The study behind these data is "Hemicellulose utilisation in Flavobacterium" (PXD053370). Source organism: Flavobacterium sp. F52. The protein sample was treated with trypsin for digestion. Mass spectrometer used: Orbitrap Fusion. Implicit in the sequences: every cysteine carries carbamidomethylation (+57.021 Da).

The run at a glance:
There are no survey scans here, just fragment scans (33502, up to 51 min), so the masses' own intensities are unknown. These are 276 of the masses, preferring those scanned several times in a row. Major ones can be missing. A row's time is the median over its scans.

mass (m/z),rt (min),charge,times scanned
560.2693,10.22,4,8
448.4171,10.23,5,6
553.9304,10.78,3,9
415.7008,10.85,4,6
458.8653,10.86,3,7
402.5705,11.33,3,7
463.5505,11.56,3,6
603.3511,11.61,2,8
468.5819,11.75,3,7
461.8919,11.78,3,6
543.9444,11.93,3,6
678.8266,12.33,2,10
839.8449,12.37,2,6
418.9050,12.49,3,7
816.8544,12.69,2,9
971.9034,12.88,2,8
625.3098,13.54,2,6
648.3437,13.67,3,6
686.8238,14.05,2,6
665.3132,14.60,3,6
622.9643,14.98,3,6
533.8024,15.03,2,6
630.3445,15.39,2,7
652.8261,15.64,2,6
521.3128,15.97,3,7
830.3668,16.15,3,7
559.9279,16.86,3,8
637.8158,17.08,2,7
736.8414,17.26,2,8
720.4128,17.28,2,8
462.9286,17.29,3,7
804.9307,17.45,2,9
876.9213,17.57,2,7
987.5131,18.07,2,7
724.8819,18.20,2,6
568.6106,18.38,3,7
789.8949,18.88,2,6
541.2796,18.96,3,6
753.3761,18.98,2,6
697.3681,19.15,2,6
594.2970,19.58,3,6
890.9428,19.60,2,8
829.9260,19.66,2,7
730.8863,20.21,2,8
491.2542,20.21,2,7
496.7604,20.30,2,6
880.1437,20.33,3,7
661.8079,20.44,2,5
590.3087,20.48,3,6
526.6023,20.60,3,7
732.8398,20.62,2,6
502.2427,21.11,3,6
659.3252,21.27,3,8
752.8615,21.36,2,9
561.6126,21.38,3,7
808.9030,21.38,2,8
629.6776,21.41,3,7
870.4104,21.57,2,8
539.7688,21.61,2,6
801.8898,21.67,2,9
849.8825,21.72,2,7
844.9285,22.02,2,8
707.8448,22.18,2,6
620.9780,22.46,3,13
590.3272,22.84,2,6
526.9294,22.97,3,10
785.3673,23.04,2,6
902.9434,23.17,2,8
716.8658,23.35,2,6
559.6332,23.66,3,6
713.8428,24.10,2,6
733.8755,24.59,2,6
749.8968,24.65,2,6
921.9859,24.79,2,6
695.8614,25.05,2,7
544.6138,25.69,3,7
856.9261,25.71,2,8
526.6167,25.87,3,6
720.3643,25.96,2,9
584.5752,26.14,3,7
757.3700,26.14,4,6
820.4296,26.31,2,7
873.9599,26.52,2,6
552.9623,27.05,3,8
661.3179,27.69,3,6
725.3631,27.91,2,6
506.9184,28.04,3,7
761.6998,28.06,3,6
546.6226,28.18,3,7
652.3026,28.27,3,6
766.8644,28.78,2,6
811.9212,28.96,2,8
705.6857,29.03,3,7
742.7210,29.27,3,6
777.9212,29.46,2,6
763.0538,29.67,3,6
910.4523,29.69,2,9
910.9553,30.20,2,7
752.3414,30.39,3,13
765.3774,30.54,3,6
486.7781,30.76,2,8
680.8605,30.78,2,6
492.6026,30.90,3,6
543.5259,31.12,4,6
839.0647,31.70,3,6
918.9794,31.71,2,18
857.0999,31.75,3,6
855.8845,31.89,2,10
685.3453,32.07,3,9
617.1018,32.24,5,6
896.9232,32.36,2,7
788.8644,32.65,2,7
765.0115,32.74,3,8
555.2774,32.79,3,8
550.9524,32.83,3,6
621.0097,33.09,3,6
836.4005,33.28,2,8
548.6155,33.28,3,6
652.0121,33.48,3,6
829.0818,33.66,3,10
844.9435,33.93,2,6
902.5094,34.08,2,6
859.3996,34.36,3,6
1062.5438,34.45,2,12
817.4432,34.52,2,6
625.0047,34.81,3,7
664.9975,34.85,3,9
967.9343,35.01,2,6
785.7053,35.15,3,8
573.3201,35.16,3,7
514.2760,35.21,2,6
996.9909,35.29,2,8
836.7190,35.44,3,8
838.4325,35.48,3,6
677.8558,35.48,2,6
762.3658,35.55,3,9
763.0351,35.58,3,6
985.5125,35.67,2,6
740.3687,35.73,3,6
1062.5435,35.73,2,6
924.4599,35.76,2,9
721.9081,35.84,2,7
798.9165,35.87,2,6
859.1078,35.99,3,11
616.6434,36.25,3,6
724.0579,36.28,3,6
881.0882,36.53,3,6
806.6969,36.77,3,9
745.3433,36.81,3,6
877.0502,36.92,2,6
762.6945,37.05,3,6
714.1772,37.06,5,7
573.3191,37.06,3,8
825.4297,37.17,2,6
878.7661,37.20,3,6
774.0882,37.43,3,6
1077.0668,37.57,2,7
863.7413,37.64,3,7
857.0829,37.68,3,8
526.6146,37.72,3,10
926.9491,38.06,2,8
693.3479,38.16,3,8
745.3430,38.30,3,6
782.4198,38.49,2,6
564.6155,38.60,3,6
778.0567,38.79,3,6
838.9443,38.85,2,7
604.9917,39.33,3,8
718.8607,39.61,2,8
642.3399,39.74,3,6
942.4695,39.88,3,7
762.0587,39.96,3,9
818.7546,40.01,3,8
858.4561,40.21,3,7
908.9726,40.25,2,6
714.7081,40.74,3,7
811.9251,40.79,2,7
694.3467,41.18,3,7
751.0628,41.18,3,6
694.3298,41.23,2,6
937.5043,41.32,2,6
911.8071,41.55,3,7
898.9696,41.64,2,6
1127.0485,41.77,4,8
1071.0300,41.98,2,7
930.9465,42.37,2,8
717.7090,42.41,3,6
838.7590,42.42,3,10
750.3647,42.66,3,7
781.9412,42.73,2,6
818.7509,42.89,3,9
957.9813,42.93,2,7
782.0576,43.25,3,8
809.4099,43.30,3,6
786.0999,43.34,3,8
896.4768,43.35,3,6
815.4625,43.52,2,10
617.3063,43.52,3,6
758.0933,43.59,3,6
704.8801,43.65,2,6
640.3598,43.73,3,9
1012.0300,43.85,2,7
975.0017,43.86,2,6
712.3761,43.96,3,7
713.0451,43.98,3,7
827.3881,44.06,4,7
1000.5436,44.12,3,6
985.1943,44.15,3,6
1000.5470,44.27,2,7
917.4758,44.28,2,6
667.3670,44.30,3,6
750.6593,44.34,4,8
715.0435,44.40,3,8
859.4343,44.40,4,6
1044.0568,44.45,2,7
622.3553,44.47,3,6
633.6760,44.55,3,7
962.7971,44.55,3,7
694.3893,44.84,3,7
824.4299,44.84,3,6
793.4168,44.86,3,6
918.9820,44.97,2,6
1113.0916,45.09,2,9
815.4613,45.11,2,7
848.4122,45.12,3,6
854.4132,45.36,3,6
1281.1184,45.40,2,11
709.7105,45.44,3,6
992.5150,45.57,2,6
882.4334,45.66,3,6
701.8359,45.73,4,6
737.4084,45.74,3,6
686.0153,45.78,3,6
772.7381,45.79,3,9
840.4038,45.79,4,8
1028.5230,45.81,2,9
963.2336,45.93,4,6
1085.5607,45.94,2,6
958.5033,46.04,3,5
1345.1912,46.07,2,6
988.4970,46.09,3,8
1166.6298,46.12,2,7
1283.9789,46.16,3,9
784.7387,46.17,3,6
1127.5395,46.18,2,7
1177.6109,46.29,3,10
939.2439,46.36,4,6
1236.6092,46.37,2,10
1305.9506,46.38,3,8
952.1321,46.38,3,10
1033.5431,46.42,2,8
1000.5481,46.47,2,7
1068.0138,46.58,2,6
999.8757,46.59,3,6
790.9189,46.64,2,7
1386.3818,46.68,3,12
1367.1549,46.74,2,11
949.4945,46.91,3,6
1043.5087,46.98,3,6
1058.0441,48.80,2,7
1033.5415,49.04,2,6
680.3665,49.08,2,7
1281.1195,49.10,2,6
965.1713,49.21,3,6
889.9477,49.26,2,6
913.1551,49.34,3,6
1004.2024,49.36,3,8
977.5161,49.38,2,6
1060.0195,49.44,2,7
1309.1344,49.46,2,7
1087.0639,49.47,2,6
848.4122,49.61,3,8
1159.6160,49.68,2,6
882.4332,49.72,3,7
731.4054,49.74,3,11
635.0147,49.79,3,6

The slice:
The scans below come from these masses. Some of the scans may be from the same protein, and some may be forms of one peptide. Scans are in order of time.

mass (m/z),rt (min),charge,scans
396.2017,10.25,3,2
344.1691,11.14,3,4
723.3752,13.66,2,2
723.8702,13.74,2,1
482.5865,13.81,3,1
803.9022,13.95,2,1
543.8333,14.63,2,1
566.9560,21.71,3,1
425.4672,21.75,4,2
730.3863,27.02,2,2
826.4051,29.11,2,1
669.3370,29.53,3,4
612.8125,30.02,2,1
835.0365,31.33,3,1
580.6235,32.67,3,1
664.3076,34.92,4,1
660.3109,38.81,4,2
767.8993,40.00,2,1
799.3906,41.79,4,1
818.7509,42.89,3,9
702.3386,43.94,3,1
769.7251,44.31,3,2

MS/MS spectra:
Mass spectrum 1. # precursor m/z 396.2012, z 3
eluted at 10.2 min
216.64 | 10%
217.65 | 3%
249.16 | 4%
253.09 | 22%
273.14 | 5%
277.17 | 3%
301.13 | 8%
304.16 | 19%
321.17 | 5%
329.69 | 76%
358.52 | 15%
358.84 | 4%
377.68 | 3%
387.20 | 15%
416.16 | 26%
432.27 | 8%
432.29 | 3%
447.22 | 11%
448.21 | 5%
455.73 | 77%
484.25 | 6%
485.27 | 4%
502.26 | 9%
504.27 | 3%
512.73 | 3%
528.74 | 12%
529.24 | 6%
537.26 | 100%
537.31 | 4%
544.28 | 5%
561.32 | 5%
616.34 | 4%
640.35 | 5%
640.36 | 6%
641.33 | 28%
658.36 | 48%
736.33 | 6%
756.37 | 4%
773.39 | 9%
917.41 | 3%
Ranked matches:
1. IYHDPETRR (confidence 99%)
Protein: DUF2723 domain-containing protein (SAMN02927916_0297, A0ABY0L557, Flavobacterium anhuiense)
Labelled peaks:
216.64 | 10% "y3++"
217.65 | 3% "unassigned"
249.16 | 4% "a2"
253.09 | 22% "int HD"
273.14 | 5% "int YH-CO"
277.17 | 3% "unassigned"
301.13 | 8% "int YH"
304.16 | 19% "y7+++"
321.17 | 5% "y5-NH3++"
329.69 | 76% "y5++"
358.52 | 15% "unassigned"
358.84 | 4% "unassigned"
377.68 | 3% "unassigned"
387.20 | 15% "y6++"
416.16 | 26% "int YHD"
432.27 | 8% "y3"
432.29 | 3% "unassigned"
447.22 | 11% "y7-NH3++"
448.21 | 5% "unassigned"
455.73 | 77% "y7++"
484.25 | 6% "int PETR"
485.27 | 4% "unassigned"
502.26 | 9% "unassigned"
504.27 | 3% "unassigned"
512.73 | 3% "unassigned"
528.74 | 12% "y8-NH3++"
529.24 | 6% "b4"
537.26 | 100% "y8++"
537.31 | 4% "unassigned"
544.28 | 5% "y4-NH3"
561.32 | 5% "y4"
616.34 | 4% "unassigned"
640.35 | 5% "unassigned"
640.36 | 6% "y5-H2O"
641.33 | 28% "y5-NH3"
658.36 | 48% "y5"
736.33 | 6% "unassigned"
756.37 | 4% "y6-NH3"
773.39 | 9% "y6"
917.41 | 3% "unassigned"

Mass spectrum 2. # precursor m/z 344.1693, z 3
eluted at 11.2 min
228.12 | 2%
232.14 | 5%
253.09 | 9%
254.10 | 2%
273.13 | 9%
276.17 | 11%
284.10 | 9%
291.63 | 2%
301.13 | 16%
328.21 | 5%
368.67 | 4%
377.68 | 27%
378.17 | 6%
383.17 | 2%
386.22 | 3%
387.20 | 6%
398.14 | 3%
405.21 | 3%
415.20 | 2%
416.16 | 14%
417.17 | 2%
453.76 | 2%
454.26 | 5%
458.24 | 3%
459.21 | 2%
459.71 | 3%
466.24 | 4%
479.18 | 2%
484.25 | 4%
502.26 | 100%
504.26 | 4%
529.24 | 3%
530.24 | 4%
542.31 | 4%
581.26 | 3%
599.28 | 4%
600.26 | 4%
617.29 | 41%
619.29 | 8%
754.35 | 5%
Relative to scan 1, the neutral mass is about 156.10 Da lighter. Shared peaks include that scan's b4. Moved by the same mass, divided by the ion's charge: that scan's y3 to 276.17 (y2 here), y4 to 405.21 (y3 here), y5 to 502.26 (y4 here), y6 to 617.29 (y5 here), y7++ to 377.68 (y6++ here).
Ranked matches:
1. IYHDPETR (confidence 99%)
Protein: DUF2723 domain-containing protein (SAMN02927916_0297, A0ABY0L557, Flavobacterium anhuiense)
Labelled peaks:
228.12 | 2% "unassigned"
232.14 | 5% "unassigned"
253.09 | 9% "int HD"
254.10 | 2% "unassigned"
273.13 | 9% "int YH-CO"
276.17 | 11% "y2"
284.10 | 9% "unassigned"
291.63 | 2% "unassigned"
301.13 | 16% "int YH"
328.21 | 5% "unassigned"
368.67 | 4% "y6-H2O++"
377.68 | 27% "y6++"
378.17 | 6% "b6++"
383.17 | 2% "unassigned"
386.22 | 3% "a3"
387.20 | 6% "y3-H2O"
398.14 | 3% "unassigned"
405.21 | 3% "y3"
415.20 | 2% "unassigned"
416.16 | 14% "int YHD"
417.17 | 2% "unassigned"
453.76 | 2% "unassigned"
454.26 | 5% "unassigned"
458.24 | 3% "unassigned"
459.21 | 2% "y7++"
459.71 | 3% "unassigned"
466.24 | 4% "unassigned"
479.18 | 2% "unassigned"
484.25 | 4% "y4-H2O"
502.26 | 100% "y4"
504.26 | 4% "unassigned"
529.24 | 3% "b4"
530.24 | 4% "unassigned"
542.31 | 4% "unassigned"
581.26 | 3% "unassigned"
599.28 | 4% "y5-H2O"
600.26 | 4% "y5-NH3"
617.29 | 41% "y5"
619.29 | 8% "unassigned"
754.35 | 5% "y6"

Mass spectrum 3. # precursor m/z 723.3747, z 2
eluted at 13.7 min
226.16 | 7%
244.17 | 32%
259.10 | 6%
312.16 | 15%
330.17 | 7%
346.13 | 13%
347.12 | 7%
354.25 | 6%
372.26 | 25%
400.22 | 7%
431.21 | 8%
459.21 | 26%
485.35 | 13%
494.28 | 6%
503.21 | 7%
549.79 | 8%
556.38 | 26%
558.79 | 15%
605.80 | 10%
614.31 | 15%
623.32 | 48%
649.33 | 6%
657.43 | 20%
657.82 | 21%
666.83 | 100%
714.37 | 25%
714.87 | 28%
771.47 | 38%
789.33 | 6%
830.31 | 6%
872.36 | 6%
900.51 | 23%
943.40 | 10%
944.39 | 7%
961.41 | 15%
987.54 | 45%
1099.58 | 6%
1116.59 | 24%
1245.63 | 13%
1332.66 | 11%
Ranked matches:
1. ISEESENTALKPK (confidence 99%)
Labelled peaks:
226.16 | 7% "unassigned"
244.17 | 32% "y2"
259.10 | 6% "unassigned"
312.16 | 15% "b3-H2O"
330.17 | 7% "b3"
346.13 | 13% "int SEE"
347.12 | 7% "unassigned"
354.25 | 6% "y3-H2O"
372.26 | 25% "y3"
400.22 | 7% "int NTAL"
431.21 | 8% "a4"
459.21 | 26% "b4"
485.35 | 13% "y4"
494.28 | 6% "y9++"
503.21 | 7% "unassigned"
549.79 | 8% "y10-H2O++"
556.38 | 26% "y5"
558.79 | 15% "y10++"
605.80 | 10% "unassigned"
614.31 | 15% "y11-H2O++"
623.32 | 48% "y11++"
649.33 | 6% "unassigned"
657.43 | 20% "y6"
657.82 | 21% "y12-H2O++"
666.83 | 100% "y12++"
714.37 | 25% "p-H2O++"
714.87 | 28% "p-NH3++"
771.47 | 38% "y7"
789.33 | 6% "b7"
830.31 | 6% "unassigned"
872.36 | 6% "b8-H2O"
900.51 | 23% "y8"
943.40 | 10% "b9-H2O"
944.39 | 7% "b9-NH3"
961.41 | 15% "b9"
987.54 | 45% "y9"
1099.58 | 6% "unassigned"
1116.59 | 24% "y10"
1245.63 | 13% "y11"
1332.66 | 11% "y12"

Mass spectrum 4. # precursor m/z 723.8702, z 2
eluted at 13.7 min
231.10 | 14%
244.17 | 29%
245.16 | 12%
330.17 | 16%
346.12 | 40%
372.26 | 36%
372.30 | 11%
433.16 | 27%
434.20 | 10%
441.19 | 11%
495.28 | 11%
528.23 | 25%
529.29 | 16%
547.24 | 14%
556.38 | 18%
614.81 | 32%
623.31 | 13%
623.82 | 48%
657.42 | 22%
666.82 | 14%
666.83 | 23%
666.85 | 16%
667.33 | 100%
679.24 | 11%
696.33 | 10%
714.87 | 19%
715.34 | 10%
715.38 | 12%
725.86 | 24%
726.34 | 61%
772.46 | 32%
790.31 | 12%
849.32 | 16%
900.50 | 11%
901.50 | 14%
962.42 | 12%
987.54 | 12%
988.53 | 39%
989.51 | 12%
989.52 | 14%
Against scan 3, this peptide measures about 0.99 Da heavier. Shared peaks include that scan's b3, y2, y3, y5 and y6. Shifted by that mass, divided by the ion's charge: scan 3's b7 to 790.31, y7 to 772.46, y8 to 901.50, y9 to 988.53, y11++ to 623.82.
Ranked matches:
1. ISEESEN[Deamidated]TALKPK (confidence 99%)
Labelled peaks:
231.10 | 14% "unassigned"
244.17 | 29% "y2"
245.16 | 12% "unassigned"
330.17 | 16% "b3"
346.12 | 40% "int SEE"
372.26 | 36% "y3"
372.30 | 11% "unassigned"
433.16 | 27% "int SEES"
434.20 | 10% "unassigned"
441.19 | 11% "b4-H2O"
495.28 | 11% "unassigned"
528.23 | 25% "b5-H2O"
529.29 | 16% "unassigned"
547.24 | 14% "unassigned"
556.38 | 18% "y5"
614.81 | 32% "y11-H2O++"
623.31 | 13% "unassigned"
623.82 | 48% "y11++"
657.42 | 22% "y6"
666.82 | 14% "unassigned"
666.83 | 23% "unassigned"
666.85 | 16% "unassigned"
667.33 | 100% "y12++"
679.24 | 11% "unassigned"
696.33 | 10% "unassigned"
714.87 | 19% "p-H2O++"
715.34 | 10% "unassigned"
715.38 | 12% "unassigned"
725.86 | 24% "unassigned"
726.34 | 61% "unassigned"
772.46 | 32% "y7"
790.31 | 12% "b7"
849.32 | 16% "unassigned"
900.50 | 11% "unassigned"
901.50 | 14% "y8"
962.42 | 12% "unassigned"
987.54 | 12% "unassigned"
988.53 | 39% "y9"
989.51 | 12% "unassigned"
989.52 | 14% "unassigned"

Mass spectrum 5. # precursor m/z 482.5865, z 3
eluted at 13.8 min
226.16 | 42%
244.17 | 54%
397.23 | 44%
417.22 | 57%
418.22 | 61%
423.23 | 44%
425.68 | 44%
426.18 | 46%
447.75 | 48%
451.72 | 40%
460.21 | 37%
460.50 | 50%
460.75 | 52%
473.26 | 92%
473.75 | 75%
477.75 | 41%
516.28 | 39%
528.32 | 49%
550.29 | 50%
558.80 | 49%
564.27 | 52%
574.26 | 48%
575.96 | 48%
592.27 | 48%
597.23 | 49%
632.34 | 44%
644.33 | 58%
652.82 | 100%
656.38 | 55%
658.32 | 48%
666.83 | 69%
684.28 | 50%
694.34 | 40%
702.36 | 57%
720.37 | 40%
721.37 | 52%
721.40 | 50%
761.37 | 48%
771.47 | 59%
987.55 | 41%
The same neutral mass as scan 3, at another charge and at about the same time. The peaks in common include scan 3's y2, y7, y9, y10++ and y12++.
Ranked matches:
1. ISEESENTALKPK (confidence 90%)
Labelled peaks:
226.16 | 42% "y2-H2O"
244.17 | 54% "y2"
397.23 | 44% "unassigned"
417.22 | 57% "unassigned"
418.22 | 61% "unassigned"
423.23 | 44% "unassigned"
425.68 | 44% "unassigned"
426.18 | 46% "unassigned"
447.75 | 48% "unassigned"
451.72 | 40% "unassigned"
460.21 | 37% "unassigned"
460.50 | 50% "unassigned"
460.75 | 52% "unassigned"
473.26 | 92% "unassigned"
473.75 | 75% "unassigned"
477.75 | 41% "unassigned"
516.28 | 39% "unassigned"
528.32 | 49% "unassigned"
550.29 | 50% "y10-NH3++"
558.80 | 49% "y10++"
564.27 | 52% "unassigned"
574.26 | 48% "unassigned"
575.96 | 48% "unassigned"
592.27 | 48% "unassigned"
597.23 | 49% "unassigned"
632.34 | 44% "unassigned"
644.33 | 58% "unassigned"
652.82 | 100% "unassigned"
656.38 | 55% "unassigned"
658.32 | 48% "y12-NH3++"
666.83 | 69% "y12++"
684.28 | 50% "unassigned"
694.34 | 40% "unassigned"
702.36 | 57% "unassigned"
720.37 | 40% "unassigned"
721.37 | 52% "unassigned"
721.40 | 50% "unassigned"
761.37 | 48% "unassigned"
771.47 | 59% "y7"
987.55 | 41% "y9"

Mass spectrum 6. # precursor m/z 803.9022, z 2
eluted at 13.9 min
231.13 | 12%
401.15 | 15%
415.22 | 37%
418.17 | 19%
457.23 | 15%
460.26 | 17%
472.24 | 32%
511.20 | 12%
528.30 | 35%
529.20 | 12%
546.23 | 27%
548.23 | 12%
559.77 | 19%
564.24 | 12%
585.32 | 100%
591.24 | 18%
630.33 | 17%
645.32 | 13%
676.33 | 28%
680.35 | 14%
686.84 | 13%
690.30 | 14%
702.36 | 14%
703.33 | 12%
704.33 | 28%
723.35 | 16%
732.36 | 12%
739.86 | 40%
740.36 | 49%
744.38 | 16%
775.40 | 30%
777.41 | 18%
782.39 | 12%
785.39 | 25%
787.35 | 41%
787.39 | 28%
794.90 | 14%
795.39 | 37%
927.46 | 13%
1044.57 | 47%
Ranked matches:
1. KHDLWHSVNQNTK (confidence 60%)
Labelled peaks:
231.13 | 12% "unassigned"
401.15 | 15% "unassigned"
415.22 | 37% "unassigned"
418.17 | 19% "unassigned"
457.23 | 15% "unassigned"
460.26 | 17% "unassigned"
472.24 | 32% "unassigned"
511.20 | 12% "unassigned"
528.30 | 35% "unassigned"
529.20 | 12% "unassigned"
546.23 | 27% "unassigned"
548.23 | 12% "unassigned"
559.77 | 19% "unassigned"
564.24 | 12% "unassigned"
585.32 | 100% "unassigned"
591.24 | 18% "unassigned"
630.33 | 17% "unassigned"
645.32 | 13% "unassigned"
676.33 | 28% "unassigned"
680.35 | 14% "b5"
686.84 | 13% "unassigned"
690.30 | 14% "unassigned"
702.36 | 14% "unassigned"
703.33 | 12% "unassigned"
704.33 | 28% "unassigned"
723.35 | 16% "unassigned"
732.36 | 12% "unassigned"
739.86 | 40% "y12++"
740.36 | 49% "y12++ isotope"
744.38 | 16% "unassigned"
775.40 | 30% "unassigned"
777.41 | 18% "unassigned"
782.39 | 12% "unassigned"
785.39 | 25% "unassigned"
787.35 | 41% "unassigned"
787.39 | 28% "unassigned"
794.90 | 14% "p-H2O++"
795.39 | 37% "p-NH3++"
927.46 | 13% "y8"
1044.57 | 47% "unassigned"

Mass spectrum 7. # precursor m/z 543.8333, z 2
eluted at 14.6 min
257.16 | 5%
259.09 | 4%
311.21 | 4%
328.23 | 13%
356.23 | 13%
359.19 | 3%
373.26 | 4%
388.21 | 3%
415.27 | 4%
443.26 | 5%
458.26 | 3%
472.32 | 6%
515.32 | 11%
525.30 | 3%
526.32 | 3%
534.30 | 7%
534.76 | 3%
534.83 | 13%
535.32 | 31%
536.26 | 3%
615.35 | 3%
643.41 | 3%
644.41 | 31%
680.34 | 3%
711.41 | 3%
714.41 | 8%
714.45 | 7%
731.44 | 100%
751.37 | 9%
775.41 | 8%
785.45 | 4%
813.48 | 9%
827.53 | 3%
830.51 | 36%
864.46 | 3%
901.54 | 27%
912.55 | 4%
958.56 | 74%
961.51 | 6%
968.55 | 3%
Ranked matches:
1. KGAVSTAVVVR (confidence 99%)
Protein: Large ribosomal subunit protein uL14 (rplN, A0A1G5J7D3, Flavobacterium anhuiense)
Labelled peaks:
257.16 | 5% "b3"
259.09 | 4% "unassigned"
311.21 | 4% "unassigned"
328.23 | 13% "a4"
356.23 | 13% "b4"
359.19 | 3% "int AVST"
373.26 | 4% "y3"
388.21 | 3% "unassigned"
415.27 | 4% "unassigned"
443.26 | 5% "b5"
458.26 | 3% "unassigned"
472.32 | 6% "y4"
515.32 | 11% "unassigned"
525.30 | 3% "unassigned"
526.32 | 3% "unassigned"
534.30 | 7% "unassigned"
534.76 | 3% "unassigned"
534.83 | 13% "p-H2O++"
535.32 | 31% "p-NH3++"
536.26 | 3% "unassigned"
615.35 | 3% "b7"
643.41 | 3% "unassigned"
644.41 | 31% "y6"
680.34 | 3% "unassigned"
711.41 | 3% "unassigned"
714.41 | 8% "b8"
714.45 | 7% "unassigned"
731.44 | 100% "y7"
751.37 | 9% "unassigned"
775.41 | 8% "unassigned"
785.45 | 4% "unassigned"
813.48 | 9% "b9"
827.53 | 3% "unassigned"
830.51 | 36% "y8"
864.46 | 3% "unassigned"
901.54 | 27% "y9"
912.55 | 4% "b10"
958.56 | 74% "y10"
961.51 | 6% "unassigned"
968.55 | 3% "unassigned"

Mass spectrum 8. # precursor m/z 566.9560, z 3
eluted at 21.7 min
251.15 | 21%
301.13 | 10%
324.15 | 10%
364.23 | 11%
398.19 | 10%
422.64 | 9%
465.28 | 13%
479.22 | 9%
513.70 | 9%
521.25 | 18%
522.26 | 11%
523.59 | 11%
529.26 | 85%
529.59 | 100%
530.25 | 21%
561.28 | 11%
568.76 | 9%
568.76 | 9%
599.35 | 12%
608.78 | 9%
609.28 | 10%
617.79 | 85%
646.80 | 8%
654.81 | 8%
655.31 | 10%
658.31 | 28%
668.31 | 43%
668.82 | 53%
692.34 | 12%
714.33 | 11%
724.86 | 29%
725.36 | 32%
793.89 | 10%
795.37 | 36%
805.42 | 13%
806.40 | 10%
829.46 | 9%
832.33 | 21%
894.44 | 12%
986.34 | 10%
Ranked matches:
1. IHITPNEVHHWGMK (confidence 99%)
Labelled peaks:
251.15 | 21% "b2"
301.13 | 10% "unassigned"
324.15 | 10% "int HW"
364.23 | 11% "b3"
398.19 | 10% "y6++"
422.64 | 9% "unassigned"
465.28 | 13% "b4"
479.22 | 9% "unassigned"
513.70 | 9% "unassigned"
521.25 | 18% "y4"
522.26 | 11% "unassigned"
523.59 | 11% "unassigned"
529.26 | 85% "y13+++"
529.59 | 100% "y13+++ isotope"
530.25 | 21% "unassigned"
561.28 | 11% "p-NH3+++"
568.76 | 9% "unassigned"
568.76 | 9% "unassigned"
599.35 | 12% "unassigned"
608.78 | 9% "y10-H2O++"
609.28 | 10% "y10-NH3++"
617.79 | 85% "y10++"
646.80 | 8% "unassigned"
654.81 | 8% "unassigned"
655.31 | 10% "unassigned"
658.31 | 28% "y5"
668.31 | 43% "y11++"
668.82 | 53% "y11++ isotope"
692.34 | 12% "unassigned"
714.33 | 11% "int PNEVHH"
724.86 | 29% "y12++"
725.36 | 32% "y12++ isotope"
793.89 | 10% "unassigned"
795.37 | 36% "y6"
805.42 | 13% "b7"
806.40 | 10% "unassigned"
829.46 | 9% "unassigned"
832.33 | 21% "unassigned"
894.44 | 12% "y7"
986.34 | 10% "unassigned"

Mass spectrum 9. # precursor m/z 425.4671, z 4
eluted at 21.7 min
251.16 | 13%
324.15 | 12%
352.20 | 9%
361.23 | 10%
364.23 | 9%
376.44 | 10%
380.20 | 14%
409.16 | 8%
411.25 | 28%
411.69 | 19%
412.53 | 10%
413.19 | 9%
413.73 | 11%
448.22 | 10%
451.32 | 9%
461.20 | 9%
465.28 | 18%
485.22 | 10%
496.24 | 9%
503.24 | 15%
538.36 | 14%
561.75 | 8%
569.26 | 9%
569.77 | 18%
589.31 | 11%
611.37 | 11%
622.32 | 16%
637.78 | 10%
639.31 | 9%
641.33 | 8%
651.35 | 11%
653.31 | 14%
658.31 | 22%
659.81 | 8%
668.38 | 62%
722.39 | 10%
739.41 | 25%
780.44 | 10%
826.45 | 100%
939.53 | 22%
Same neutral mass as scan 8, at another charge and at about the same time. The peaks in common include that scan's b3, b4 and y5.
Ranked matches:
1. IHITPNEVHHWGMK (confidence 90%)
Labelled peaks:
251.16 | 13% "unassigned"
324.15 | 12% "unassigned"
352.20 | 9% "unassigned"
361.23 | 10% "unassigned"
364.23 | 9% "b3"
376.44 | 10% "unassigned"
380.20 | 14% "unassigned"
409.16 | 8% "unassigned"
411.25 | 28% "unassigned"
411.69 | 19% "unassigned"
412.53 | 10% "unassigned"
413.19 | 9% "unassigned"
413.73 | 11% "unassigned"
448.22 | 10% "unassigned"
451.32 | 9% "unassigned"
461.20 | 9% "unassigned"
465.28 | 18% "b4"
485.22 | 10% "unassigned"
496.24 | 9% "unassigned"
503.24 | 15% "y8-H2O++"
538.36 | 14% "unassigned"
561.75 | 8% "unassigned"
569.26 | 9% "y9++"
569.77 | 18% "unassigned"
589.31 | 11% "unassigned"
611.37 | 11% "unassigned"
622.32 | 16% "unassigned"
637.78 | 10% "unassigned"
639.31 | 9% "unassigned"
641.33 | 8% "unassigned"
651.35 | 11% "unassigned"
653.31 | 14% "unassigned"
658.31 | 22% "y5"
659.81 | 8% "y11-NH3++"
668.38 | 62% "unassigned"
722.39 | 10% "unassigned"
739.41 | 25% "unassigned"
780.44 | 10% "unassigned"
826.45 | 100% "unassigned"
939.53 | 22% "unassigned"

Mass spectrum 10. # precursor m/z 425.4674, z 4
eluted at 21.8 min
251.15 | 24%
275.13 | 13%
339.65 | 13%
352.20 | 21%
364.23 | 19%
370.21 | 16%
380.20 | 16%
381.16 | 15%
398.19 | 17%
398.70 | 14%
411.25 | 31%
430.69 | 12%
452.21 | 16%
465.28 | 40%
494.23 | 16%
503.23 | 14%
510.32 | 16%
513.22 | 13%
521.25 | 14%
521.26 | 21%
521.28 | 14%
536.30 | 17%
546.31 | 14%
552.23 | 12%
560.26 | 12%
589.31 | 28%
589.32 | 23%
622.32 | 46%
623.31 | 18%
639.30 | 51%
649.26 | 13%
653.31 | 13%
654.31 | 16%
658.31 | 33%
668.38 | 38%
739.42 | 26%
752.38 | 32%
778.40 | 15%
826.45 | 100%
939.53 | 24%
The same precursor as scan 9 and at about the same time. Recurring here: scan 9's b3, b4 and y5.
Ranked matches:
1. IHITPNEVHHWGMK (confidence 90%)
Labelled peaks:
251.15 | 24% "b2"
275.13 | 13% "unassigned"
339.65 | 13% "unassigned"
352.20 | 21% "unassigned"
364.23 | 19% "b3"
370.21 | 16% "unassigned"
380.20 | 16% "unassigned"
381.16 | 15% "unassigned"
398.19 | 17% "y6++"
398.70 | 14% "unassigned"
411.25 | 31% "unassigned"
430.69 | 12% "unassigned"
452.21 | 16% "unassigned"
465.28 | 40% "b4"
494.23 | 16% "unassigned"
503.23 | 14% "unassigned"
510.32 | 16% "unassigned"
513.22 | 13% "unassigned"
521.25 | 14% "unassigned"
521.26 | 21% "y4"
521.28 | 14% "b9++"
536.30 | 17% "unassigned"
546.31 | 14% "unassigned"
552.23 | 12% "unassigned"
560.26 | 12% "y9-H2O++"
589.31 | 28% "unassigned"
589.32 | 23% "unassigned"
622.32 | 46% "unassigned"
623.31 | 18% "unassigned"
639.30 | 51% "unassigned"
649.26 | 13% "unassigned"
653.31 | 13% "unassigned"
654.31 | 16% "unassigned"
658.31 | 33% "y5"
668.38 | 38% "unassigned"
739.42 | 26% "unassigned"
752.38 | 32% "unassigned"
778.40 | 15% "unassigned"
826.45 | 100% "unassigned"
939.53 | 24% "unassigned"

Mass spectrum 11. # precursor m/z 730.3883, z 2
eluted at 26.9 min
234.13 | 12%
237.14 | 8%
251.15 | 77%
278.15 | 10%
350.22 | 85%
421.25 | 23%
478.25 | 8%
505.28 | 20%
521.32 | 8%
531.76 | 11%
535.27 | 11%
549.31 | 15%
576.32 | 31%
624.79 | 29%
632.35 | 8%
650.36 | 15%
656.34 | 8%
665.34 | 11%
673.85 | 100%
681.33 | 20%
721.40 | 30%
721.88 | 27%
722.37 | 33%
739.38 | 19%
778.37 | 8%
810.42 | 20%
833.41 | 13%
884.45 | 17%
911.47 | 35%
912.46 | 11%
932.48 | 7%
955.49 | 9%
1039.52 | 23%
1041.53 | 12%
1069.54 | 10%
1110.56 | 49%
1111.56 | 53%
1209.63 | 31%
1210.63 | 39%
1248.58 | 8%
Ranked matches:
1. LHVAQTAYANLMK (confidence 99%)
Labelled peaks:
234.13 | 12% "unassigned"
237.14 | 8% "int HV"
251.15 | 77% "b2"
278.15 | 10% "y2"
350.22 | 85% "b3"
421.25 | 23% "b4"
478.25 | 8% "b9++"
505.28 | 20% "y4"
521.32 | 8% "a5"
531.76 | 11% "unassigned"
535.27 | 11% "b10++"
549.31 | 15% "b5"
576.32 | 31% "y5"
624.79 | 29% "unassigned"
632.35 | 8% "b6-H2O"
650.36 | 15% "b6"
656.34 | 8% "unassigned"
665.34 | 11% "y12-NH3++"
673.85 | 100% "y12++"
681.33 | 20% "unassigned"
721.40 | 30% "b7"
721.88 | 27% "p-NH3++"
722.37 | 33% "unassigned"
739.38 | 19% "y6"
778.37 | 8% "unassigned"
810.42 | 20% "y7"
833.41 | 13% "unassigned"
884.45 | 17% "b8"
911.47 | 35% "y8"
912.46 | 11% "unassigned"
932.48 | 7% "unassigned"
955.49 | 9% "b9"
1039.52 | 23% "y9"
1041.53 | 12% "unassigned"
1069.54 | 10% "b10"
1110.56 | 49% "y10"
1111.56 | 53% "y10 isotope"
1209.63 | 31% "y11"
1210.63 | 39% "y11 isotope"
1248.58 | 8% "unassigned"

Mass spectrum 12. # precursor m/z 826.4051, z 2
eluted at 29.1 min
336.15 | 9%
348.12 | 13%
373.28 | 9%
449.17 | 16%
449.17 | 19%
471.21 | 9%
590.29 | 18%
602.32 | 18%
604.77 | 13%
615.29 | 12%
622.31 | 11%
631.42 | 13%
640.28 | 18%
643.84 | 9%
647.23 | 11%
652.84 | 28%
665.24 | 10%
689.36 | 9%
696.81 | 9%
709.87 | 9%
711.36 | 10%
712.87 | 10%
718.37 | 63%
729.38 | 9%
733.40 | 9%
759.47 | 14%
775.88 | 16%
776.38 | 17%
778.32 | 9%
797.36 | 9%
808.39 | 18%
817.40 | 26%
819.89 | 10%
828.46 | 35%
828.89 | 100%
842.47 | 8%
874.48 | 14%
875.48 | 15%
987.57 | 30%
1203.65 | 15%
Ranked matches:
1. TDMTSELDEKELLK (confidence 99%)
Labelled peaks:
336.15 | 9% "unassigned"
348.12 | 13% "b3"
373.28 | 9% "y3"
449.17 | 16% "unassigned"
449.17 | 19% "b4"
471.21 | 9% "unassigned"
590.29 | 18% "unassigned"
602.32 | 18% "y10++"
604.77 | 13% "unassigned"
615.29 | 12% "unassigned"
622.31 | 11% "unassigned"
631.42 | 13% "unassigned"
640.28 | 18% "b11++"
643.84 | 9% "y11-H2O++"
647.23 | 11% "b6-H2O"
652.84 | 28% "y11++"
665.24 | 10% "b6"
689.36 | 9% "unassigned"
696.81 | 9% "b12++"
709.87 | 9% "y12-NH3++"
711.36 | 10% "unassigned"
712.87 | 10% "unassigned"
718.37 | 63% "y12++"
729.38 | 9% "unassigned"
733.40 | 9% "unassigned"
759.47 | 14% "y6"
775.88 | 16% "y13++"
776.38 | 17% "y13++ isotope"
778.32 | 9% "b7"
797.36 | 9% "unassigned"
808.39 | 18% "unassigned"
817.40 | 26% "p-H2O++"
819.89 | 10% "unassigned"
828.46 | 35% "unassigned"
828.89 | 100% "unassigned"
842.47 | 8% "unassigned"
874.48 | 14% "y7"
875.48 | 15% "y7 isotope"
987.57 | 30% "y8"
1203.65 | 15% "y10"

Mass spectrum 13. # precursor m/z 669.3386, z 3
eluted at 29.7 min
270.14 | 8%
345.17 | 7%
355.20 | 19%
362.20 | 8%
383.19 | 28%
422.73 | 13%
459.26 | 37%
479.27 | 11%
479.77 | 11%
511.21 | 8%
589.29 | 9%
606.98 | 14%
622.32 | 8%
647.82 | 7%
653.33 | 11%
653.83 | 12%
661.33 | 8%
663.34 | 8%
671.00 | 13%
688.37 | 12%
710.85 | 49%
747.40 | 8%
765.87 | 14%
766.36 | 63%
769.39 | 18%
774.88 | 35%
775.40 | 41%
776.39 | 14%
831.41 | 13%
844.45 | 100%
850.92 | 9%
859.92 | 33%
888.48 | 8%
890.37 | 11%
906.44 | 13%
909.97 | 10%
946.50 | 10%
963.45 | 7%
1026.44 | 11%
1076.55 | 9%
Ranked matches:
1. STVGLQN[Deamidated]GQTIHFYPTNK (confidence 98%)
Protein: DUF2723 domain-containing protein (SAMN02927916_0297, A0ABY0L557, Flavobacterium anhuiense)
Labelled peaks:
270.14 | 8% "b3-H2O"
345.17 | 7% "b4"
355.20 | 19% "unassigned"
362.20 | 8% "y3"
383.19 | 28% "unassigned"
422.73 | 13% "unassigned"
459.26 | 37% "y4"
479.27 | 11% "unassigned"
479.77 | 11% "unassigned"
511.21 | 8% "unassigned"
589.29 | 9% "unassigned"
606.98 | 14% "unassigned"
622.32 | 8% "y5"
647.82 | 7% "unassigned"
653.33 | 11% "y11++"
653.83 | 12% "y11++ isotope"
661.33 | 8% "unassigned"
663.34 | 8% "p-H2O+++"
671.00 | 13% "unassigned"
688.37 | 12% "unassigned"
710.85 | 49% "y12++"
747.40 | 8% "unassigned"
765.87 | 14% "b14-NH3++"
766.36 | 63% "y13-NH3++"
769.39 | 18% "y6"
774.88 | 35% "y13++"
775.40 | 41% "unassigned"
776.39 | 14% "unassigned"
831.41 | 13% "y14++"
844.45 | 100% "unassigned"
850.92 | 9% "y15-H2O++"
859.92 | 33% "y15++"
888.48 | 8% "unassigned"
890.37 | 11% "unassigned"
906.44 | 13% "y7"
909.97 | 10% "unassigned"
946.50 | 10% "unassigned"
963.45 | 7% "unassigned"
1026.44 | 11% "unassigned"
1076.55 | 9% "unassigned"

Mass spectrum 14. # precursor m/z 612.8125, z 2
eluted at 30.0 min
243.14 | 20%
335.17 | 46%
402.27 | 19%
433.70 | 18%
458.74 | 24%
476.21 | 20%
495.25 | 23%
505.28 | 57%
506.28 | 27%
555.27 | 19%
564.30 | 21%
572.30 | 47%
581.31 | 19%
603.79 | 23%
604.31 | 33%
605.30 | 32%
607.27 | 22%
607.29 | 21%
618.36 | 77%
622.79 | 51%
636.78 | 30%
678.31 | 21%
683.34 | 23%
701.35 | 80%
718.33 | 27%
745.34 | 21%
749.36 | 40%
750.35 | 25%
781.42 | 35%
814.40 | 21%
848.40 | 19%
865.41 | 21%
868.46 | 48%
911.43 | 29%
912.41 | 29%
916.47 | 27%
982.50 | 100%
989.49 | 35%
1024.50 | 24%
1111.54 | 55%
Ranked matches:
1. IENSYIGIMGK (confidence 90%)
Labelled peaks:
243.14 | 20% "b2"
335.17 | 46% "y3"
402.27 | 19% "unassigned"
433.70 | 18% "unassigned"
458.74 | 24% "unassigned"
476.21 | 20% "unassigned"
495.25 | 23% "unassigned"
505.28 | 57% "y5"
506.28 | 27% "unassigned"
555.27 | 19% "unassigned"
564.30 | 21% "unassigned"
572.30 | 47% "unassigned"
581.31 | 19% "unassigned"
603.79 | 23% "unassigned"
604.31 | 33% "p-NH3++"
605.30 | 32% "unassigned"
607.27 | 22% "b5"
607.29 | 21% "unassigned"
618.36 | 77% "y6"
622.79 | 51% "unassigned"
636.78 | 30% "unassigned"
678.31 | 21% "unassigned"
683.34 | 23% "unassigned"
701.35 | 80% "unassigned"
718.33 | 27% "unassigned"
745.34 | 21% "unassigned"
749.36 | 40% "unassigned"
750.35 | 25% "unassigned"
781.42 | 35% "y7"
814.40 | 21% "unassigned"
848.40 | 19% "unassigned"
865.41 | 21% "unassigned"
868.46 | 48% "y8"
911.43 | 29% "unassigned"
912.41 | 29% "unassigned"
916.47 | 27% "unassigned"
982.50 | 100% "y9"
989.49 | 35% "unassigned"
1024.50 | 24% "unassigned"
1111.54 | 55% "y10"

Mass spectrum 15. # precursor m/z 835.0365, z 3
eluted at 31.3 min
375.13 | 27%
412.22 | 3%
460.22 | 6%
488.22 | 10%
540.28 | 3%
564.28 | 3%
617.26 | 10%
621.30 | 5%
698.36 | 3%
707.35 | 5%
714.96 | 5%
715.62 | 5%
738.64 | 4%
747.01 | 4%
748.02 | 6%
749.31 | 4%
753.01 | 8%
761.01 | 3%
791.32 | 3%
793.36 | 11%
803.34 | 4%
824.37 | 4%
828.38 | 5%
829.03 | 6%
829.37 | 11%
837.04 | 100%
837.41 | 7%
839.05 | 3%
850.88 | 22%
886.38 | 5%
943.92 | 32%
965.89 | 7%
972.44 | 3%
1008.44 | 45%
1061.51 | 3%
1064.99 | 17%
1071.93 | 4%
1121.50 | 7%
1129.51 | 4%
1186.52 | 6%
Ranked matches:
1. MDQIEWDGDTALRN[Deamidated]TYESETK (confidence 75%)
Labelled peaks:
375.13 | 27% "b3"
412.22 | 3% "unassigned"
460.22 | 6% "a4"
488.22 | 10% "b4"
540.28 | 3% "unassigned"
564.28 | 3% "unassigned"
617.26 | 10% "b5"
621.30 | 5% "y10++"
698.36 | 3% "unassigned"
707.35 | 5% "y12++"
714.96 | 5% "unassigned"
715.62 | 5% "unassigned"
738.64 | 4% "unassigned"
747.01 | 4% "unassigned"
748.02 | 6% "unassigned"
749.31 | 4% "unassigned"
753.01 | 8% "y19+++"
761.01 | 3% "unassigned"
791.32 | 3% "unassigned"
793.36 | 11% "y14++"
803.34 | 4% "b6"
824.37 | 4% "unassigned"
828.38 | 5% "unassigned"
829.03 | 6% "p-H2O+++"
829.37 | 11% "p-NH3+++"
837.04 | 100% "unassigned"
837.41 | 7% "unassigned"
839.05 | 3% "unassigned"
850.88 | 22% "y15++"
886.38 | 5% "unassigned"
943.92 | 32% "y16++"
965.89 | 7% "unassigned"
972.44 | 3% "unassigned"
1008.44 | 45% "y17++"
1061.51 | 3% "unassigned"
1064.99 | 17% "y18++"
1071.93 | 4% "unassigned"
1121.50 | 7% "unassigned"
1129.51 | 4% "unassigned"
1186.52 | 6% "y20++"

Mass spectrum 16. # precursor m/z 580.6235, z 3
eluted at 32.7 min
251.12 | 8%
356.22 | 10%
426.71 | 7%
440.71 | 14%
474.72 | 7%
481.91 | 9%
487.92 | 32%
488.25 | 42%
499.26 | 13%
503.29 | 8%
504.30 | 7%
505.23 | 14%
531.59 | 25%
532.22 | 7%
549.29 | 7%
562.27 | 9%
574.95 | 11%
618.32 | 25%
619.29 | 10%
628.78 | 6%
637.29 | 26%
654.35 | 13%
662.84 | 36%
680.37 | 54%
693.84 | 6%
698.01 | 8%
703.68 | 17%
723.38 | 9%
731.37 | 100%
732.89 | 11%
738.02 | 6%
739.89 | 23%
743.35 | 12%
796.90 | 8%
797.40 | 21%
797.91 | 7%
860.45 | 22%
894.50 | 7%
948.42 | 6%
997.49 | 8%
Ranked matches:
1. FMHDIVHELDLNTR (confidence 99%)
Labelled peaks:
251.12 | 8% "a2"
356.22 | 10% "unassigned"
426.71 | 7% "unassigned"
440.71 | 14% "b7++"
474.72 | 7% "unassigned"
481.91 | 9% "unassigned"
487.92 | 32% "y12+++"
488.25 | 42% "y12+++ isotope"
499.26 | 13% "y8++"
503.29 | 8% "y4"
504.30 | 7% "unassigned"
505.23 | 14% "b8++"
531.59 | 25% "y13+++"
532.22 | 7% "unassigned"
549.29 | 7% "unassigned"
562.27 | 9% "unassigned"
574.95 | 11% "p-NH3+++"
618.32 | 25% "y5"
619.29 | 10% "b10++"
628.78 | 6% "unassigned"
637.29 | 26% "unassigned"
654.35 | 13% "unassigned"
662.84 | 36% "y11++"
680.37 | 54% "unassigned"
693.84 | 6% "unassigned"
698.01 | 8% "unassigned"
703.68 | 17% "unassigned"
723.38 | 9% "unassigned"
731.37 | 100% "y12++"
732.89 | 11% "unassigned"
738.02 | 6% "unassigned"
739.89 | 23% "unassigned"
743.35 | 12% "b6"
796.90 | 8% "y13++"
797.40 | 21% "unassigned"
797.91 | 7% "unassigned"
860.45 | 22% "y7"
894.50 | 7% "unassigned"
948.42 | 6% "unassigned"
997.49 | 8% "y8"

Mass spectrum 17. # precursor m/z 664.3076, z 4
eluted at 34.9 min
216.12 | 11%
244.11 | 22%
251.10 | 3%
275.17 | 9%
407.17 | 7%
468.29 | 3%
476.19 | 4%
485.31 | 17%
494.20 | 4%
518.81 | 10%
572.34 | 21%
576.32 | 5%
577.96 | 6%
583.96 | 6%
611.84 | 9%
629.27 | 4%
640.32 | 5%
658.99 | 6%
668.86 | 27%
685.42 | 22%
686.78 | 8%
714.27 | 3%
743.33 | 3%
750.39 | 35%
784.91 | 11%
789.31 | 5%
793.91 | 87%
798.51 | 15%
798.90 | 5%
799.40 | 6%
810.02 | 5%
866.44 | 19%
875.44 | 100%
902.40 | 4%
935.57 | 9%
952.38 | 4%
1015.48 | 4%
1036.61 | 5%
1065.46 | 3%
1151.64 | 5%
Ranked matches:
1. LILEHTSPDYIDYFHQM[Oxidation]SASDR (confidence 60%)
Labelled peaks:
216.12 | 11% "unassigned"
244.11 | 22% "unassigned"
251.10 | 3% "unassigned"
275.17 | 9% "unassigned"
407.17 | 7% "unassigned"
468.29 | 3% "unassigned"
476.19 | 4% "unassigned"
485.31 | 17% "unassigned"
494.20 | 4% "unassigned"
518.81 | 10% "unassigned"
572.34 | 21% "unassigned"
576.32 | 5% "unassigned"
577.96 | 6% "unassigned"
583.96 | 6% "unassigned"
611.84 | 9% "unassigned"
629.27 | 4% "y10++"
640.32 | 5% "unassigned"
658.99 | 6% "unassigned"
668.86 | 27% "unassigned"
685.42 | 22% "unassigned"
686.78 | 8% "y11++"
714.27 | 3% "unassigned"
743.33 | 3% "y12++"
750.39 | 35% "unassigned"
784.91 | 11% "unassigned"
789.31 | 5% "unassigned"
793.91 | 87% "unassigned"
798.51 | 15% "unassigned"
798.90 | 5% "unassigned"
799.40 | 6% "unassigned"
810.02 | 5% "y20+++"
866.44 | 19% "unassigned"
875.44 | 100% "unassigned"
902.40 | 4% "unassigned"
935.57 | 9% "unassigned"
952.38 | 4% "unassigned"
1015.48 | 4% "unassigned"
1036.61 | 5% "unassigned"
1065.46 | 3% "unassigned"
1151.64 | 5% "unassigned"
Probable co-eluting peptide: GWYSYNADTHIISPIAGK (3+, m/z 665.00): 244.11: b2; 275.17: y3; 407.17: b3; 485.31: y5; 494.20: b4; 572.34: y6; 685.42: y7; 798.51: y8; 935.57: y9; 1036.61: y10; 1151.64: y11

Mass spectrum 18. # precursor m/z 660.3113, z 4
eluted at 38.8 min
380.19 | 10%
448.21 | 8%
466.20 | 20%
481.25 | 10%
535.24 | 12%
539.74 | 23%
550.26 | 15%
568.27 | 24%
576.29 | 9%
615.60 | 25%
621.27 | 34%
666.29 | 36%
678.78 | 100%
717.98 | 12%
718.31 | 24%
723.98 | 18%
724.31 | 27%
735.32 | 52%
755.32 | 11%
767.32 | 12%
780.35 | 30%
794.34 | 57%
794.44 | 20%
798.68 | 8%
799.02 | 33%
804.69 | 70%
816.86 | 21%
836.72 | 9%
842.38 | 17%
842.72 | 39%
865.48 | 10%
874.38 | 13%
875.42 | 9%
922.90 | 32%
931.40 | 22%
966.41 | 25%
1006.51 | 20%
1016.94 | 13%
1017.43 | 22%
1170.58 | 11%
Ranked matches:
1. LILEHTSPDYIDYFHQMSASDR (confidence 99%)
Labelled peaks:
380.19 | 10% "int LEH"
448.21 | 8% "y4"
466.20 | 20% "y8++"
481.25 | 10% "unassigned"
535.24 | 12% "y5"
539.74 | 23% "y9++"
550.26 | 15% "unassigned"
568.27 | 24% "unassigned"
576.29 | 9% "b10-H2O++"
615.60 | 25% "y15+++"
621.27 | 34% "y10++"
666.29 | 36% "y6"
678.78 | 100% "y11++"
717.98 | 12% "unassigned"
718.31 | 24% "unassigned"
723.98 | 18% "y18+++"
724.31 | 27% "y18+++ isotope"
735.32 | 52% "y12++"
755.32 | 11% "unassigned"
767.32 | 12% "int PDYIDY"
780.35 | 30% "unassigned"
794.34 | 57% "y7"
794.44 | 20% "b7"
798.68 | 8% "unassigned"
799.02 | 33% "unassigned"
804.69 | 70% "y20+++"
816.86 | 21% "y13++"
836.72 | 9% "unassigned"
842.38 | 17% "y21+++"
842.72 | 39% "y21+++ isotope"
865.48 | 10% "unassigned"
874.38 | 13% "y14++"
875.42 | 9% "unassigned"
922.90 | 32% "y15++"
931.40 | 22% "y8"
966.41 | 25% "y16++"
1006.51 | 20% "b9"
1016.94 | 13% "y17++"
1017.43 | 22% "y17++ isotope"
1170.58 | 11% "unassigned"

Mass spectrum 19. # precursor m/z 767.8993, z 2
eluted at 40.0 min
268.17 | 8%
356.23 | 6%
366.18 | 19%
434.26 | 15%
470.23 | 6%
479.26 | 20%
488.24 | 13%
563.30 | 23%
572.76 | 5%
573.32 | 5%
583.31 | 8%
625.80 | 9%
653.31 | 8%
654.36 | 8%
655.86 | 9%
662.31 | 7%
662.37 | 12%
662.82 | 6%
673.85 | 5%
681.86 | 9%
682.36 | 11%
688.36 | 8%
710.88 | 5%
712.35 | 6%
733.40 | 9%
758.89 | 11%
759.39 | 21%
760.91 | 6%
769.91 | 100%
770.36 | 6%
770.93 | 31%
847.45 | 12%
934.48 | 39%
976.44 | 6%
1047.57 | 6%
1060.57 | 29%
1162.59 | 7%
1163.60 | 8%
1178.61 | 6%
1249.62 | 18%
Ranked matches:
1. ATISDLSNAVESLSK (confidence 99%)
Labelled peaks:
268.17 | 8% "b3-H2O"
356.23 | 6% "unassigned"
366.18 | 19% "unassigned"
434.26 | 15% "y4"
470.23 | 6% "b5-H2O"
479.26 | 20% "unassigned"
488.24 | 13% "b5"
563.30 | 23% "y5"
572.76 | 5% "unassigned"
573.32 | 5% "unassigned"
583.31 | 8% "b6-H2O"
625.80 | 9% "unassigned"
653.31 | 8% "unassigned"
654.36 | 8% "unassigned"
655.86 | 9% "unassigned"
662.31 | 7% "unassigned"
662.37 | 12% "y6"
662.82 | 6% "unassigned"
673.85 | 5% "unassigned"
681.86 | 9% "y13++"
682.36 | 11% "y13++ isotope"
688.36 | 8% "b7"
710.88 | 5% "unassigned"
712.35 | 6% "unassigned"
733.40 | 9% "y7"
758.89 | 11% "p-H2O++"
759.39 | 21% "p-NH3++"
760.91 | 6% "unassigned"
769.91 | 100% "unassigned"
770.36 | 6% "unassigned"
770.93 | 31% "unassigned"
847.45 | 12% "y8"
934.48 | 39% "y9"
976.44 | 6% "unassigned"
1047.57 | 6% "y10"
1060.57 | 29% "unassigned"
1162.59 | 7% "y11"
1163.60 | 8% "y11 isotope"
1178.61 | 6% "unassigned"
1249.62 | 18% "y12"

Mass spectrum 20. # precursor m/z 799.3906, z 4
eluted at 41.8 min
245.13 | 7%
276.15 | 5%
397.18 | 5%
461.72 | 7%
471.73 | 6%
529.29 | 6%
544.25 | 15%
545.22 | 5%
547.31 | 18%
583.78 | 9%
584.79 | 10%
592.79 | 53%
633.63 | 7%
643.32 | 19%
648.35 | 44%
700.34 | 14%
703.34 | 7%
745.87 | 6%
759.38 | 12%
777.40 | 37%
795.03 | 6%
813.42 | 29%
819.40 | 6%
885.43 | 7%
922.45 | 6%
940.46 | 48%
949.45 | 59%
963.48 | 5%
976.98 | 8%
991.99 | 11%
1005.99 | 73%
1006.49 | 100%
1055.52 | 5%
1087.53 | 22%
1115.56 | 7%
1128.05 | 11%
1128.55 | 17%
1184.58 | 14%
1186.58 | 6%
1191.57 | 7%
Ranked matches:
1. ATSHFVGLPDSQIHFMELPFYETGTIEK (confidence 99%)
Labelled peaks:
245.13 | 7% "int PF"
276.15 | 5% "y2"
397.18 | 5% "b4"
461.72 | 7% "y8-H2O++"
471.73 | 6% "unassigned"
529.29 | 6% "y5-H2O"
544.25 | 15% "b5"
545.22 | 5% "int HFME"
547.31 | 18% "y5"
583.78 | 9% "y10-H2O++"
584.79 | 10% "unassigned"
592.79 | 53% "y10++"
633.63 | 7% "unassigned"
643.32 | 19% "b6"
648.35 | 44% "y6"
700.34 | 14% "b7"
703.34 | 7% "b19+++"
745.87 | 6% "b14++"
759.38 | 12% "y7-H2O"
777.40 | 37% "y7"
795.03 | 6% "unassigned"
813.42 | 29% "b8"
819.40 | 6% "b15++"
885.43 | 7% "unassigned"
922.45 | 6% "y8-H2O"
940.46 | 48% "y8"
949.45 | 59% "b17++"
963.48 | 5% "unassigned"
976.98 | 8% "unassigned"
991.99 | 11% "unassigned"
1005.99 | 73% "b18++"
1006.49 | 100% "b18++ isotope"
1055.52 | 5% "unassigned"
1087.53 | 22% "y9"
1115.56 | 7% "unassigned"
1128.05 | 11% "b20++"
1128.55 | 17% "b20++ isotope"
1184.58 | 14% "y10"
1186.58 | 6% "unassigned"
1191.57 | 7% "y20++"

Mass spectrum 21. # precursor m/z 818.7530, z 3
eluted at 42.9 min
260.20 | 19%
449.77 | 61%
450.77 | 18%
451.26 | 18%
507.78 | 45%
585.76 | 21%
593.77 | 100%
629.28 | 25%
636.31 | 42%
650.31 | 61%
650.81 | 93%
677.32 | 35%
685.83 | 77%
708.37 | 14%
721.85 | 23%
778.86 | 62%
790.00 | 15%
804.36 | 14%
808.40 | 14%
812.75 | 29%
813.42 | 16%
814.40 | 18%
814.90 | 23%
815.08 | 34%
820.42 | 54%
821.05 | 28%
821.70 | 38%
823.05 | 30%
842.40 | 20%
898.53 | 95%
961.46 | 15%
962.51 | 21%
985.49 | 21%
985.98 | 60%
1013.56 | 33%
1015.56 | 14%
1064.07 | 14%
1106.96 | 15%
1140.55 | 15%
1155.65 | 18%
Ranked matches:
1. SDIHFEITQDLAADPGGNTVILK (confidence 90%)
Labelled peaks:
260.20 | 19% "y2"
449.77 | 61% "y9++"
450.77 | 18% "unassigned"
451.26 | 18% "unassigned"
507.78 | 45% "unassigned"
585.76 | 21% "unassigned"
593.77 | 100% "b10++"
629.28 | 25% "unassigned"
636.31 | 42% "unassigned"
650.31 | 61% "b11++"
650.81 | 93% "b11++ isotope"
677.32 | 35% "b12-NH3++"
685.83 | 77% "b12++"
708.37 | 14% "unassigned"
721.85 | 23% "unassigned"
778.86 | 62% "b14++"
790.00 | 15% "unassigned"
804.36 | 14% "unassigned"
808.40 | 14% "unassigned"
812.75 | 29% "p-H2O+++"
813.42 | 16% "unassigned"
814.40 | 18% "a7"
814.90 | 23% "unassigned"
815.08 | 34% "unassigned"
820.42 | 54% "unassigned"
821.05 | 28% "unassigned"
821.70 | 38% "unassigned"
823.05 | 30% "unassigned"
842.40 | 20% "b7"
898.53 | 95% "y9"
961.46 | 15% "unassigned"
962.51 | 21% "unassigned"
985.49 | 21% "unassigned"
985.98 | 60% "unassigned"
1013.56 | 33% "y10"
1015.56 | 14% "unassigned"
1064.07 | 14% "unassigned"
1106.96 | 15% "unassigned"
1140.55 | 15% "unassigned"
1155.65 | 18% "unassigned"

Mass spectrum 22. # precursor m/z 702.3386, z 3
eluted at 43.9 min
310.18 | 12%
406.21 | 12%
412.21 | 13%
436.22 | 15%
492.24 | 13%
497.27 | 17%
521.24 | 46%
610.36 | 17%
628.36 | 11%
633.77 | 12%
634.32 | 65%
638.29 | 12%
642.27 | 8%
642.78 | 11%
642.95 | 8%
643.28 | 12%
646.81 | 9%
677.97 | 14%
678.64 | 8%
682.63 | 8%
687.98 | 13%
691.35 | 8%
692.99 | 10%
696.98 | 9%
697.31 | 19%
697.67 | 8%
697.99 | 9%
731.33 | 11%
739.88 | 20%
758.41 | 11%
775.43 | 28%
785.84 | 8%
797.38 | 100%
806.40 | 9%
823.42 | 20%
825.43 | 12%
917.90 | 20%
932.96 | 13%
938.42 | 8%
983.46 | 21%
Ranked matches:
1. IVNTSLFMTDWYIDQMK (confidence 90%)
Protein: DUF2723 domain-containing protein (SAMN02927916_0297, A0ABY0L557, Flavobacterium anhuiense)
Labelled peaks:
310.18 | 12% "b3-NH3"
406.21 | 12% "y3"
412.21 | 13% "unassigned"
436.22 | 15% "unassigned"
492.24 | 13% "y7++"
497.27 | 17% "b5-H2O"
521.24 | 46% "y4"
610.36 | 17% "b6-H2O"
628.36 | 11% "b6"
633.77 | 12% "unassigned"
634.32 | 65% "y5"
638.29 | 12% "unassigned"
642.27 | 8% "unassigned"
642.78 | 11% "unassigned"
642.95 | 8% "unassigned"
643.28 | 12% "unassigned"
646.81 | 9% "unassigned"
677.97 | 14% "unassigned"
678.64 | 8% "unassigned"
682.63 | 8% "unassigned"
687.98 | 13% "unassigned"
691.35 | 8% "unassigned"
692.99 | 10% "unassigned"
696.98 | 9% "unassigned"
697.31 | 19% "unassigned"
697.67 | 8% "unassigned"
697.99 | 9% "unassigned"
731.33 | 11% "unassigned"
739.88 | 20% "unassigned"
758.41 | 11% "b7-NH3"
775.43 | 28% "b7"
785.84 | 8% "unassigned"
797.38 | 100% "y6"
806.40 | 9% "unassigned"
823.42 | 20% "unassigned"
825.43 | 12% "unassigned"
917.90 | 20% "unassigned"
932.96 | 13% "unassigned"
938.42 | 8% "y15-NH3++"
983.46 | 21% "y7"

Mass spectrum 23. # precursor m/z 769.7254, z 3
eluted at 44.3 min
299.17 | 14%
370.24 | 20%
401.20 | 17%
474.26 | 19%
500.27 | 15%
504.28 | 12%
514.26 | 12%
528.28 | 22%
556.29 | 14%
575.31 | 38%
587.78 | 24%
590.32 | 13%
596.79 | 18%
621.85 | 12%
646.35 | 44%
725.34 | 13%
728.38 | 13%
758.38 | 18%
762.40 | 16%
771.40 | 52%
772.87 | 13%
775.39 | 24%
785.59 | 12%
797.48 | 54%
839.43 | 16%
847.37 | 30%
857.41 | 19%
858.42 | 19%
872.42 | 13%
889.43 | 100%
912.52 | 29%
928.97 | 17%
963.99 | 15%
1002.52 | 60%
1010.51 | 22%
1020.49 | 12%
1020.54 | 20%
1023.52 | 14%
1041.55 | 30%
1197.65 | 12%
Ranked matches:
1. VDLLDATEYATILNEAAVNSGK (confidence 90%)
Labelled peaks:
299.17 | 14% "unassigned"
370.24 | 20% "unassigned"
401.20 | 17% "int LDAT"
474.26 | 19% "unassigned"
500.27 | 15% "unassigned"
504.28 | 12% "y5"
514.26 | 12% "unassigned"
528.28 | 22% "unassigned"
556.29 | 14% "b5"
575.31 | 38% "y6"
587.78 | 24% "unassigned"
590.32 | 13% "unassigned"
596.79 | 18% "unassigned"
621.85 | 12% "unassigned"
646.35 | 44% "y7"
725.34 | 13% "unassigned"
728.38 | 13% "b7"
758.38 | 18% "y8-NH3"
762.40 | 16% "unassigned"
771.40 | 52% "unassigned"
772.87 | 13% "unassigned"
775.39 | 24% "y8"
785.59 | 12% "unassigned"
797.48 | 54% "unassigned"
839.43 | 16% "unassigned"
847.37 | 30% "unassigned"
857.41 | 19% "b8"
858.42 | 19% "b8 isotope"
872.42 | 13% "y9-NH3"
889.43 | 100% "y9"
912.52 | 29% "unassigned"
928.97 | 17% "unassigned"
963.99 | 15% "unassigned"
1002.52 | 60% "y10"
1010.51 | 22% "unassigned"
1020.49 | 12% "b9"
1020.54 | 20% "unassigned"
1023.52 | 14% "unassigned"
1041.55 | 30% "unassigned"
1197.65 | 12% "unassigned"

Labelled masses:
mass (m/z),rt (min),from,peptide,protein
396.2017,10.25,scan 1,IYHDPETRR,DUF2723 domain-containing protein (A0ABY0L557)
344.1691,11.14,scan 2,IYHDPETR,DUF2723 domain-containing protein (A0ABY0L557)
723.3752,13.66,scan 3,ISEESENTALKPK,-
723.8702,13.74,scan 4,ISEESEN[Deamidated]TALKPK,-
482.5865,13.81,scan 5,ISEESENTALKPK,-
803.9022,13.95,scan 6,KHDLWHSVNQNTK (uncertain),-
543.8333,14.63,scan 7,KGAVSTAVVVR,rplN
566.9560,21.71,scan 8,IHITPNEVHHWGMK,-
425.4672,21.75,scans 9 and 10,IHITPNEVHHWGMK,-
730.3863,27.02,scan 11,LHVAQTAYANLMK,-
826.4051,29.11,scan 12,TDMTSELDEKELLK,-
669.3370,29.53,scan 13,STVGLQN[Deamidated]GQTIHFYPTNK,DUF2723 domain-containing protein (A0ABY0L557)
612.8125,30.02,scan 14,IENSYIGIMGK,-
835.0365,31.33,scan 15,MDQIEWDGDTALRN[Deamidated]TYESETK (uncertain),-
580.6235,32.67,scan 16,FMHDIVHELDLNTR,-
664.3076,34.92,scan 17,LILEHTSPDYIDYFHQM[Oxidation]SASDR (uncertain),-
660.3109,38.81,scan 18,LILEHTSPDYIDYFHQMSASDR,-
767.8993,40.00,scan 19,ATISDLSNAVESLSK,-
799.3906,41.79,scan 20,ATSHFVGLPDSQIHFMELPFYETGTIEK,-
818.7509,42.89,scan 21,SDIHFEITQDLAADPGGNTVILK,-
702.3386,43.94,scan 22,IVNTSLFMTDWYIDQMK,DUF2723 domain-containing protein (A0ABY0L557)
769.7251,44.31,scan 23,VDLLDATEYATILNEAAVNSGK,-

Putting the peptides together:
- Scans 1, 2, 13 and 22: 4 peptides of DUF2723 domain-containing protein (SAMN02927916_0297, A0ABY0L557, Flavobacterium anhuiense). These scans cover residues 735-751, 801-818 and 943-951 of its 1092 residues.